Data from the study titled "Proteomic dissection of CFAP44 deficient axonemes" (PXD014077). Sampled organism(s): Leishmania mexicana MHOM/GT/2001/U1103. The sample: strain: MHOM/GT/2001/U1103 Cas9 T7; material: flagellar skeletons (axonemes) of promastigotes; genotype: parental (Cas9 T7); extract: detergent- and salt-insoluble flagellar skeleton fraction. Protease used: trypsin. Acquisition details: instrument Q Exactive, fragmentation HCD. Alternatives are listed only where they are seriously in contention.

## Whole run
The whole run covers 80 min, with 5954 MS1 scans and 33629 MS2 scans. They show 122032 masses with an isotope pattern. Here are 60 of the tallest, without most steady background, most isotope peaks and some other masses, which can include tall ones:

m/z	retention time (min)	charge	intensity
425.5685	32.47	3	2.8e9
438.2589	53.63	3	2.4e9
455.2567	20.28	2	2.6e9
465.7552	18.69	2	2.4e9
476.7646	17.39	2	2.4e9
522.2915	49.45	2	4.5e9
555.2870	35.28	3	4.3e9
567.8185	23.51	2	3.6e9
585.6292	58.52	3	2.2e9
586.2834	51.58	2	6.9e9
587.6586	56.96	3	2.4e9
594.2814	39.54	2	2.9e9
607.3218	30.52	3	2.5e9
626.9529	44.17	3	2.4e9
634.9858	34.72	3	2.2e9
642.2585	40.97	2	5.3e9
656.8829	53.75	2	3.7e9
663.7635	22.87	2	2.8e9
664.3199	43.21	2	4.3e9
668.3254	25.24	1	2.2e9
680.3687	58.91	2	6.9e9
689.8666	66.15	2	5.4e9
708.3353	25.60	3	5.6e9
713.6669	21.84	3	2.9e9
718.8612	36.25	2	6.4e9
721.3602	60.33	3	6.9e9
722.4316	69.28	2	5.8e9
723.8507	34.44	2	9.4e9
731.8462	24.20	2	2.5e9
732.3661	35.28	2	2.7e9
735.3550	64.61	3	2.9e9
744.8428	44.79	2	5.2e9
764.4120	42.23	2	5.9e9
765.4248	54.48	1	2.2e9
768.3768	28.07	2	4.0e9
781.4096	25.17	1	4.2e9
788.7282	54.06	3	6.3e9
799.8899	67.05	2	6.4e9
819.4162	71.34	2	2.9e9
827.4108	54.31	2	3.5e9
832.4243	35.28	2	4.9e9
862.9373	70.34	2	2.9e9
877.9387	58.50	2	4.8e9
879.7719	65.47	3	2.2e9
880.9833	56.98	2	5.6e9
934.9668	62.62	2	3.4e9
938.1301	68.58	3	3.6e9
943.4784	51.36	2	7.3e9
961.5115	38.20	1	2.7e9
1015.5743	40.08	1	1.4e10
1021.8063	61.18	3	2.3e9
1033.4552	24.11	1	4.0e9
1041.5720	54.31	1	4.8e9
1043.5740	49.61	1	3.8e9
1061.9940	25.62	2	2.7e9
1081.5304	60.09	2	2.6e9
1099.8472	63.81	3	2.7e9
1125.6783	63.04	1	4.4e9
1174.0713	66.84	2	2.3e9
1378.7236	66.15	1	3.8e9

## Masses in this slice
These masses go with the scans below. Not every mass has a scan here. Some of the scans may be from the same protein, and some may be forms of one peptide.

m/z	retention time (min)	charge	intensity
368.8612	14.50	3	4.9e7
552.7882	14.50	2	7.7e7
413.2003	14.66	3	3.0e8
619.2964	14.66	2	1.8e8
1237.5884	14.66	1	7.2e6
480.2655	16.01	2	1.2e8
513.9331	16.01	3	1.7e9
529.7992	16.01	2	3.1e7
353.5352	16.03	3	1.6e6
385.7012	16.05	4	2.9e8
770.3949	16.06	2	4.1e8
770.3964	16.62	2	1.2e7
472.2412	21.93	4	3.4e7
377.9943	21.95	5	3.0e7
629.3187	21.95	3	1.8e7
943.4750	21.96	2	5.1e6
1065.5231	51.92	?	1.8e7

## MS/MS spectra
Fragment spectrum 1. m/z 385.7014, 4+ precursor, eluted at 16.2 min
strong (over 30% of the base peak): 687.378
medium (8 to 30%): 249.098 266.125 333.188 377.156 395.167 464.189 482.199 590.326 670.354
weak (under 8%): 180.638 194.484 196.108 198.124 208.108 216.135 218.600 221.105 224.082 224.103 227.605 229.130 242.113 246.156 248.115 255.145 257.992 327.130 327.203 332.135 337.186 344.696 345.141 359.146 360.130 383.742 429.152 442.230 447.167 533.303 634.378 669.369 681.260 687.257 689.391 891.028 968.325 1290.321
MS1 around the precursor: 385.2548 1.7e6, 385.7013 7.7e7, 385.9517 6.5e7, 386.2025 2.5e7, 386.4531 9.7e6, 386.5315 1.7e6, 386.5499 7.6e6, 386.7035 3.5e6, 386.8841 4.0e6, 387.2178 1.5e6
Potential peptides: {"HQESVGSKPGSLSAR": "99%"}
From: Flagellum targeting protein kharon1 (LMXM_36_5850, E9AU20)
Fragment annotation: int SK-H2O = 198.124, int SK = 216.135, int PGS-H2O = 224.103, y2-NH3+ = 229.130, int PGS = 242.113, y2+ = 246.156, b2-H2O+ = 248.115, b2-NH3+ = 249.098, b2+ = 266.125, int QES-H2O = 327.130, y3+ = 333.188, int QES = 345.141, b3-H2O+ = 377.156, b3+ = 395.167, int PGSLS = 442.230, b4-H2O+ = 464.189, b4+ = 482.199, y5+ = 533.303, y6+ = 590.326, y7-H2O+ = 669.369, y7-NH3+ = 670.354, y7+ = 687.378

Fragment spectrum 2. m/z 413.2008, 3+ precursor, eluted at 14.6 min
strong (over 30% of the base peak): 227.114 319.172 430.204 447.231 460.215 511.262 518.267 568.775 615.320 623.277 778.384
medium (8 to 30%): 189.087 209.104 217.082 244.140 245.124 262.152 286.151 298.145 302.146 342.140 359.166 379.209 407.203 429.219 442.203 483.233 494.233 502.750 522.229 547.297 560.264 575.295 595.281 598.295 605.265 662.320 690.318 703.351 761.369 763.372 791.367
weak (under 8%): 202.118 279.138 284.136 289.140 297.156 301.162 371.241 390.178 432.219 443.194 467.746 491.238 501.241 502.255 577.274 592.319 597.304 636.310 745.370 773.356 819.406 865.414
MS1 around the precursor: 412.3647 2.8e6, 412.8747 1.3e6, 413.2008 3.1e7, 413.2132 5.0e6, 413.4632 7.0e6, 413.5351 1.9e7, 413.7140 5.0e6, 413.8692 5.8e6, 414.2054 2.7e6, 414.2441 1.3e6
Potential peptides: {"TDSRYPAQGSR": "99%"}
From: Flagellum targeting protein kharon1 (LMXM_36_5850, E9AU20)
Fragment annotation: a2+ = 189.087, b2+ = 217.082, y2-H2O+ = 244.140, y2-NH3+ = 245.124, y2+ = 262.152, int PAQ = 297.156, y3-H2O+ = 301.162, y3-NH3+ = 302.146, y3+ = 319.172, int DSR = 359.166, precursor-H2O+++ = 407.203, y4-H2O+ = 429.219, y4-NH3+ = 430.204, a4+ = 432.219, b4-H2O+ = 442.203, y4+ = 447.231, b4+ = 460.215, y8++ = 467.746, y5-NH3+ = 501.241, y9-H2O++ = 502.255, y9-NH3++ = 502.750, y9++ = 511.262, y5+ = 518.267, int DSRY = 522.229, y10-NH3++ = 560.264, y10++ = 568.775, a5+ = 595.281, y6-H2O+ = 597.304, y6-NH3+ = 598.295, b5-H2O+ = 605.265, y6+ = 615.320, b5+ = 623.277, a7+ = 763.372, b7-H2O+ = 773.356, y7+ = 778.384, b7+ = 791.367

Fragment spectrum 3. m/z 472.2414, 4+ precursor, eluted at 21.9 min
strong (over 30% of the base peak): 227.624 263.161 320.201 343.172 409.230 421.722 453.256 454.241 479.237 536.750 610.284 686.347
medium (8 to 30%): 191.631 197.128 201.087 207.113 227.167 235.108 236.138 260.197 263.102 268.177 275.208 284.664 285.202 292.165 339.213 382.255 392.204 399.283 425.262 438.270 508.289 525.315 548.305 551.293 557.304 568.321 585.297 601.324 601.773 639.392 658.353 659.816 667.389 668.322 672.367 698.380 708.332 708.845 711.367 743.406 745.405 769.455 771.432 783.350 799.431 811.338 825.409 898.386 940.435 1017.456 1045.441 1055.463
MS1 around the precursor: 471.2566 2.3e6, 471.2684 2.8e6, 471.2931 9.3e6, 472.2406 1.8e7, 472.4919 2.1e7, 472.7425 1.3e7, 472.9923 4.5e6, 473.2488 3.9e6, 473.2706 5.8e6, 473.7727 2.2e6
Potential peptides: {"KRADPVFDDNYRPHR": "99%"}
From: Flagellum targeting protein kharon1 (LMXM_36_5850, E9AU20)
Fragment annotation: int PV = 197.128, b4-NH3++ = 227.624, int FD-CO = 235.108, b4++ = 236.138, int FD = 263.102, b2-NH3+ = 268.177, b5++ = 284.664, b2+ = 285.202, b3-NH3+ = 339.213, int RAD = 343.172, y3-NH3+ = 392.204, y3+ = 409.230, y6++ = 421.722, b4-H2O+ = 453.256, b4-NH3+ = 454.241, y7++ = 479.237, y8++ = 536.750, y4-NH3+ = 548.305, b5-NH3+ = 551.293, b5+ = 568.321, y9-NH3++ = 601.773, y9++ = 610.284, a6+ = 639.392, y10++ = 659.816, b6+ = 667.389, y5-NH3+ = 711.367, y6-NH3+ = 825.409, y7-NH3+ = 940.435, y8-NH3+ = 1055.463

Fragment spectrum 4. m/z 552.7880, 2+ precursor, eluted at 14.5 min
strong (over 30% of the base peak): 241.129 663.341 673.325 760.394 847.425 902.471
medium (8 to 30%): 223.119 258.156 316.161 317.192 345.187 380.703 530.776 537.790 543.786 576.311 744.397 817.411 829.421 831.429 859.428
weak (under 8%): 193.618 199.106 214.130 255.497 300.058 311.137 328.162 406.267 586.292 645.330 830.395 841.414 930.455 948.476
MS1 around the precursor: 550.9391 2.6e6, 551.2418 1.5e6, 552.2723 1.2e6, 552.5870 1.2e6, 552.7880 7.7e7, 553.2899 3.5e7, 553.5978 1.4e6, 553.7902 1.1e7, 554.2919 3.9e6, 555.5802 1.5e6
Potential peptides: {"TRSPSGSVSAR": "90%"}
From: Flagellum targeting protein kharon1 (LMXM_36_5850, E9AU20)
Fragment annotation: b2-NH3+ = 241.129, b2+ = 258.156, y3-NH3+ = 316.161, a3+ = 317.192, b3-NH3+ = 328.162, b3+ = 345.187, y8++ = 380.703, precursor-H2O++ = 543.786, y6+ = 576.311, b6+ = 586.292, y7-H2O+ = 645.330, y7+ = 663.341, b7+ = 673.325, y8+ = 760.394, y9-H2O+ = 829.421, y9-NH3+ = 830.395, a9+ = 831.429, b9-H2O+ = 841.414, y9+ = 847.425, b9+ = 859.428, a10+ = 902.471, b10+ = 930.455

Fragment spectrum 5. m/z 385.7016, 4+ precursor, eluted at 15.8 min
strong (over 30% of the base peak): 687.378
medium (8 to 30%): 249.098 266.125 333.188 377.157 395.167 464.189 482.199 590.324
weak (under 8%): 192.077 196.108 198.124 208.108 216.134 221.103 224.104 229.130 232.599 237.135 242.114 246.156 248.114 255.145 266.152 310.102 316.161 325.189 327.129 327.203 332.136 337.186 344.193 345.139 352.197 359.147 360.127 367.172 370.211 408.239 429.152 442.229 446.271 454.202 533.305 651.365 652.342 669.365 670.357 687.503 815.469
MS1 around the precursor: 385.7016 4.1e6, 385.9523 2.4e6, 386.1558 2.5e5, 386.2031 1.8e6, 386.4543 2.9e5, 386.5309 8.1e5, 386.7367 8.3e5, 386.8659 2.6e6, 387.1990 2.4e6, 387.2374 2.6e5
The same precursor as scan 1 and at about the same time. The peaks in common include that scan's b2+, b3+, b4+, y2+, y3+, y5+, y6+ and y7+.
Potential peptides: {"HQESVGSKPGSLSAR": "99%"}
From: Flagellum targeting protein kharon1 (LMXM_36_5850, E9AU20)
Fragment annotation: int SK-H2O = 198.124, int SK = 216.134, int PGS-H2O = 224.104, y2-NH3+ = 229.130, b4-H2O++ = 232.599, int PGS = 242.114, y2+ = 246.156, b2-H2O+ = 248.114, b2-NH3+ = 249.098, b2+ = 266.125, y3-NH3+ = 316.161, int QES-H2O = 327.129, y3+ = 333.188, y7++ = 344.193, int QES = 345.139, a3+ = 367.172, int GSKP = 370.211, b3-H2O+ = 377.157, b3+ = 395.167, y8++ = 408.239, int PGSLS = 442.229, y4+ = 446.271, a4+ = 454.202, b4-H2O+ = 464.189, b4+ = 482.199, y5+ = 533.305, y6+ = 590.324, y7-H2O+ = 669.365, y7-NH3+ = 670.357, y7+ = 687.378, y8+ = 815.469

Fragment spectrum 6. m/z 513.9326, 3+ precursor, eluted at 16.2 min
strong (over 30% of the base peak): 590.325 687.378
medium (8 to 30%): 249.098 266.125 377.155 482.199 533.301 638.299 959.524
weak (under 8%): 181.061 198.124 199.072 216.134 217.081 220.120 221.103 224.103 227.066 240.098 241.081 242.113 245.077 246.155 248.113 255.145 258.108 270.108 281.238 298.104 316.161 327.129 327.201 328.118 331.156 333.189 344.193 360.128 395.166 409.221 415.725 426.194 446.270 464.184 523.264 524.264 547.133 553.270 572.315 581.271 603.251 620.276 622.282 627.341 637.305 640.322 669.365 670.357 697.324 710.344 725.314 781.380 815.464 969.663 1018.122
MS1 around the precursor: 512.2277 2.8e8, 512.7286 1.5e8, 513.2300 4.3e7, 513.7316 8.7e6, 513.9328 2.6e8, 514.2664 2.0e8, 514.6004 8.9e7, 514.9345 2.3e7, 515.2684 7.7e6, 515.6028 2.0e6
Same neutral mass as scan 1, in a different charge state and at about the same time. The peaks in common include scan 1's b2+, b3+, b4+, y2+, y3+, y5+, y6+ and y7+.
Potential peptides: {"HQESVGSKPGSLSAR": "99%"}
From: Flagellum targeting protein kharon1 (LMXM_36_5850, E9AU20)
Fragment annotation: int SK-H2O = 198.124, int ES-H2O = 199.072, int SK = 216.134, int ES = 217.081, int PGS-H2O = 224.103, int QE-H2O = 240.098, int PGS = 242.113, y2+ = 246.155, b2-H2O+ = 248.113, b2-NH3+ = 249.098, int QE = 258.108, b2+ = 266.125, y3-NH3+ = 316.161, y3+ = 333.189, y7++ = 344.193, b3-H2O+ = 377.155, b3+ = 395.166, y4+ = 446.270, b4-H2O+ = 464.184, b4+ = 482.199, y5+ = 533.301, a5+ = 553.270, y6-H2O+ = 572.315, b5+ = 581.271, y6+ = 590.325, b6-H2O+ = 620.276, y7-H2O+ = 669.365, y7-NH3+ = 670.357, y7+ = 687.378, a7+ = 697.324, b7+ = 725.314, y8+ = 815.464, y10+ = 959.524

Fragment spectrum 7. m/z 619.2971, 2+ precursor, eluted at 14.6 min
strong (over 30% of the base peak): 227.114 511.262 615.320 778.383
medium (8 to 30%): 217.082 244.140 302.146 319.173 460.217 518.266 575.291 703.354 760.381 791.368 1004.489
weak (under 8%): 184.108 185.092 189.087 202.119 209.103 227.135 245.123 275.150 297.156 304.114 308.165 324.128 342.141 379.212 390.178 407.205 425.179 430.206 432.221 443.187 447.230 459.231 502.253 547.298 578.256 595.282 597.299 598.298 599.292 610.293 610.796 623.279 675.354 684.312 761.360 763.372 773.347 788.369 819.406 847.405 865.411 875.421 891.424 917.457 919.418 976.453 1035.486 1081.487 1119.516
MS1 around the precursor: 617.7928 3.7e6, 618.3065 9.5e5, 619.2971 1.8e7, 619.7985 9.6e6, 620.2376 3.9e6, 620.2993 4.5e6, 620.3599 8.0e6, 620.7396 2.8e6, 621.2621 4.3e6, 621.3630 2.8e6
Same neutral mass as scan 2, at another charge and at about the same time. Shared peaks include that scan's b5+, b7+, y3+, y4+, y5+, y6+, y7+ and y9++.
Potential peptides: {"TDSRYPAQGSR": "99%"}
From: Flagellum targeting protein kharon1 (LMXM_36_5850, E9AU20)
Fragment annotation: a2+ = 189.087, b2+ = 217.082, y2-H2O+ = 244.140, y2-NH3+ = 245.123, int PAQ = 297.156, y3-NH3+ = 302.146, b3+ = 304.114, y6++ = 308.165, y3+ = 319.173, int SRY = 407.205, y4-NH3+ = 430.206, a4+ = 432.221, b4-NH3+ = 443.187, y4+ = 447.230, y8-NH3++ = 459.231, b4+ = 460.217, y9-H2O++ = 502.253, y9++ = 511.262, y5+ = 518.266, a5+ = 595.282, y6-NH3+ = 598.298, precursor-H2O++ = 610.293, precursor-H2O++ isotope = 610.796, y6+ = 615.320, b5+ = 623.279, y7-H2O+ = 760.381, y7-NH3+ = 761.360, a7+ = 763.372, y7+ = 778.383, b7+ = 791.368, y8-NH3+ = 917.457, b8+ = 919.418, b9+ = 976.453, y9-NH3+ = 1004.489, y10-NH3+ = 1119.516

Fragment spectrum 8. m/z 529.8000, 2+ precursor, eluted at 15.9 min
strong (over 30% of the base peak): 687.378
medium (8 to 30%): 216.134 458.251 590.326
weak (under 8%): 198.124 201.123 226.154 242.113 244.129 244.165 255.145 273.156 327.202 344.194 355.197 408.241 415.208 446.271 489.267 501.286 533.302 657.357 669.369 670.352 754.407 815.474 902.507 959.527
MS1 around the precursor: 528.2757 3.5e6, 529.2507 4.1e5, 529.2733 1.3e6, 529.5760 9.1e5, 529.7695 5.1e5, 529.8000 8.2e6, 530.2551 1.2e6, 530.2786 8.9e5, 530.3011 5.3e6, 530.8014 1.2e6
Relative to scan 6, the neutral mass is about 481.19 Da lighter. The two peak together, so the shorter may have broken off the longer in the ion source. The peaks in common include that scan's y4+, y5+, y6+, y7+, y7++, y8+ and y10+. Moved by the same mass: scan 6's b7+ to 244.129 (b3+ here).
Potential peptides: {"VGSKPGSLSAR": "99%"}
From: Flagellum targeting protein kharon1 (LMXM_36_5850, E9AU20)
Fragment annotation: int SL = 201.123, a3+ = 216.134, int KP = 226.154, int PGS = 242.113, b3+ = 244.129, int GSK-H2O = 255.145, int GSK = 273.156, y7++ = 344.194, b4-NH3+ = 355.197, y8++ = 408.241, y4+ = 446.271, y5+ = 533.302, y6+ = 590.326, y7-H2O+ = 669.369, y7-NH3+ = 670.352, y7+ = 687.378, y8+ = 815.474, y9+ = 902.507, y10+ = 959.527

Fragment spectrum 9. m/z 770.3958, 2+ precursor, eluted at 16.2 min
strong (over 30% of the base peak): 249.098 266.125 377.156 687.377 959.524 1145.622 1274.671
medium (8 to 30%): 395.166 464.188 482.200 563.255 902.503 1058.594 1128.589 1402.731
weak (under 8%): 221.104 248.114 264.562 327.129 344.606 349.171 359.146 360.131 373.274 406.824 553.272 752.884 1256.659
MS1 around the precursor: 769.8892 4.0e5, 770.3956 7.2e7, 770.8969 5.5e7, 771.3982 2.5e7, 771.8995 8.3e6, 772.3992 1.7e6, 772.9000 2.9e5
Same neutral mass as scan 5, at another charge and at about the same time. The peaks in common include that scan's b2+, b3+, b4+ and y7+.
Potential peptides: {"HQESVGSKPGSLSAR": "99%"}
From: Flagellum targeting protein kharon1 (LMXM_36_5850, E9AU20)
Fragment annotation: b2-H2O+ = 248.114, b2-NH3+ = 249.098, b2+ = 266.125, b3-H2O+ = 377.156, b3+ = 395.166, b4-H2O+ = 464.188, b4+ = 482.200, b5-H2O+ = 563.255, y7+ = 687.377, y9+ = 902.503, y10+ = 959.524, y11+ = 1058.594, y12-NH3+ = 1128.589, y12+ = 1145.622, y13-H2O+ = 1256.659, y13+ = 1274.671, y14+ = 1402.731

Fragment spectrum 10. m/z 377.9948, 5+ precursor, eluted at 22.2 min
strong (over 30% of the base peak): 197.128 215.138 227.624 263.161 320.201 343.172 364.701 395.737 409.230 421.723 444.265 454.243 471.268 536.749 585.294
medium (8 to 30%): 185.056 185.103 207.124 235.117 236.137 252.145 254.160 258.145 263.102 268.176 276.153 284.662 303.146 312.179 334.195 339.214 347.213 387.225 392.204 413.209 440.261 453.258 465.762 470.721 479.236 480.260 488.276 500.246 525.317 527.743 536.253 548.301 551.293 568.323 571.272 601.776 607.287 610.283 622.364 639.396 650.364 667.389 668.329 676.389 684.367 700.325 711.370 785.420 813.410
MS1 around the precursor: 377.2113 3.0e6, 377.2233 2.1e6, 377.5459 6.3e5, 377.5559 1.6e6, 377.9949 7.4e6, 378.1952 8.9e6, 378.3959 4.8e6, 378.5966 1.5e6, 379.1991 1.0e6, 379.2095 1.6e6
The same neutral mass as scan 3, in a different charge state and at about the same time. Recurring here: scan 3's b5+, b5++, b6+, y3+, y6++, y7++, y8++ and y9++.
Potential peptides: {"KRADPVFDDNYRPHR": "99%"}
From: Flagellum targeting protein kharon1 (LMXM_36_5850, E9AU20)
Fragment annotation: int PV = 197.128, int PH-CO = 207.124, b4-NH3++ = 227.624, int PH = 235.117, b4++ = 236.137, int RP = 254.160, int FD = 263.102, b2-NH3+ = 268.176, b5-NH3++ = 276.153, b5++ = 284.662, y2+ = 312.179, b6++ = 334.195, b3-NH3+ = 339.214, int RAD = 343.172, y5++ = 364.701, y3-NH3+ = 392.204, y3+ = 409.230, y6-NH3++ = 413.209, y6++ = 421.723, b4-H2O+ = 453.258, b4-NH3+ = 454.243, y7-NH3++ = 470.721, b4+ = 471.268, y7++ = 479.236, y8-H2O++ = 527.743, y8++ = 536.749, y4-NH3+ = 548.301, b5-NH3+ = 551.293, b5+ = 568.323, y9-NH3++ = 601.776, y9++ = 610.283, a6+ = 639.396, b6-NH3+ = 650.364, b6+ = 667.389, y5-NH3+ = 711.370

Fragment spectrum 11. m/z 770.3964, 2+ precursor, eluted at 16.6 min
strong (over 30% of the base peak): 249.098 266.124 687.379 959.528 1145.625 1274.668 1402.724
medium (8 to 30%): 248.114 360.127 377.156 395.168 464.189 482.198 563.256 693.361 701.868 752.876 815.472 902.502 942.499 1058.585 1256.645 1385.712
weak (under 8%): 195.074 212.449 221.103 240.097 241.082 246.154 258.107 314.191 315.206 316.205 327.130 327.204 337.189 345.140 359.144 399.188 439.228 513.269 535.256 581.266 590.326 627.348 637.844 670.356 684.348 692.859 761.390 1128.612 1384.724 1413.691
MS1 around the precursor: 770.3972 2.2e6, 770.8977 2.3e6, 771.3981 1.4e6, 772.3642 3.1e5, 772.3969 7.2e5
Same neutral mass as scan 5, at another charge. Recurring here: that scan's b2+, b3+, b4+, y2+, y6+, y7+ and y8+.
Potential peptides: {"HQESVGSKPGSLSAR": "99%"}
From: Flagellum targeting protein kharon1 (LMXM_36_5850, E9AU20)
Fragment annotation: int QE-H2O = 240.097, y2+ = 246.154, b2-H2O+ = 248.114, b2-NH3+ = 249.098, int QE = 258.107, b2+ = 266.124, int QES-H2O = 327.130, int QES = 345.140, b3-H2O+ = 377.156, b3+ = 395.168, b4-H2O+ = 464.189, b4+ = 482.198, int PGSLSA = 513.269, b5-H2O+ = 563.256, b5+ = 581.266, y6+ = 590.326, y13++ = 637.844, y7-NH3+ = 670.356, y7+ = 687.379, y14-H2O++ = 692.859, y14-NH3++ = 693.361, y14++ = 701.868, precursor-H2O++ = 761.390, y8+ = 815.472, y9+ = 902.502, y10-NH3+ = 942.499, y10+ = 959.528, y11+ = 1058.585, y12-NH3+ = 1128.612, y12+ = 1145.625, y13-H2O+ = 1256.645, y13+ = 1274.668, y14-H2O+ = 1384.724, y14-NH3+ = 1385.712, y14+ = 1402.724

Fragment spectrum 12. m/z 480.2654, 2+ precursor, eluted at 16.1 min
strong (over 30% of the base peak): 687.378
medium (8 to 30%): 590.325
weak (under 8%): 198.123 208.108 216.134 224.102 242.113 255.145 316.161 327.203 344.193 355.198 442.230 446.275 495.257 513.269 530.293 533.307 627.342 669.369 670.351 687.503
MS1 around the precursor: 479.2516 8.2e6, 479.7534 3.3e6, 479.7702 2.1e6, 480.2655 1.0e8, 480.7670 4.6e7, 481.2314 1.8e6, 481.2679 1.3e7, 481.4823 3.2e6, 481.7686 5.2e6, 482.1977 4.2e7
Compared with scan 8, this peptide measures about 99.07 Da lighter. The two peak together, so the shorter may have broken off the longer in the ion source. Recurring here: that scan's y4+, y5+, y6+, y7+ and y7++.
Potential peptides: {"GSKPGSLSAR": "99%"}
From: Flagellum targeting protein kharon1 (LMXM_36_5850, E9AU20)
Fragment annotation: int SK-H2O = 198.123, int SK = 216.134, int PGS-H2O = 224.102, int PGS = 242.113, b3-H2O+ = 255.145, y3-NH3+ = 316.161, y7++ = 344.193, int PGSL = 355.198, int PGSLS = 442.230, y4+ = 446.275, int PGSLSA = 513.269, y5+ = 533.307, y6+ = 590.325, b7+ = 627.342, y7-H2O+ = 669.369, y7-NH3+ = 670.351, y7+ = 687.378

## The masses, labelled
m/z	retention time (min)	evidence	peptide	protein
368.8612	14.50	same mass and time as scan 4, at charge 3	TRSPSGSVSAR	Flagellum targeting protein kharon1 (E9AU20)
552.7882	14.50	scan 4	TRSPSGSVSAR	Flagellum targeting protein kharon1 (E9AU20)
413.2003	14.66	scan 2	TDSRYPAQGSR	Flagellum targeting protein kharon1 (E9AU20)
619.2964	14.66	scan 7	TDSRYPAQGSR	Flagellum targeting protein kharon1 (E9AU20)
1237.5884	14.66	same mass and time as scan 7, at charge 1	TDSRYPAQGSR	Flagellum targeting protein kharon1 (E9AU20)
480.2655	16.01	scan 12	GSKPGSLSAR	Flagellum targeting protein kharon1 (E9AU20)
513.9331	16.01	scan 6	HQESVGSKPGSLSAR	Flagellum targeting protein kharon1 (E9AU20)
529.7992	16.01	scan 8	VGSKPGSLSAR	Flagellum targeting protein kharon1 (E9AU20)
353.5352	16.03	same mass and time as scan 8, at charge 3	VGSKPGSLSAR	Flagellum targeting protein kharon1 (E9AU20)
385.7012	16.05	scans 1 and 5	HQESVGSKPGSLSAR	Flagellum targeting protein kharon1 (E9AU20)
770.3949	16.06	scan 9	HQESVGSKPGSLSAR	Flagellum targeting protein kharon1 (E9AU20)
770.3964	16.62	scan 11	HQESVGSKPGSLSAR	Flagellum targeting protein kharon1 (E9AU20)
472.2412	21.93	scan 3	KRADPVFDDNYRPHR	Flagellum targeting protein kharon1 (E9AU20)
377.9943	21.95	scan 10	KRADPVFDDNYRPHR	Flagellum targeting protein kharon1 (E9AU20)
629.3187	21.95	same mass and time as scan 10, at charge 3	KRADPVFDDNYRPHR	Flagellum targeting protein kharon1 (E9AU20)
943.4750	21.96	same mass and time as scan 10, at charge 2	KRADPVFDDNYRPHR	Flagellum targeting protein kharon1 (E9AU20)
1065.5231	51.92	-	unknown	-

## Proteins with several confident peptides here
- Scans 1, 2, 3, 4, 5, 6, 7, 8, 9, 10, 11 and 12: 6 peptides of Flagellum targeting protein kharon1 (LMXM_36_5850, E9AU20). These scans cover residues 366-380, 394-415 and 438-452 of its 520 residues.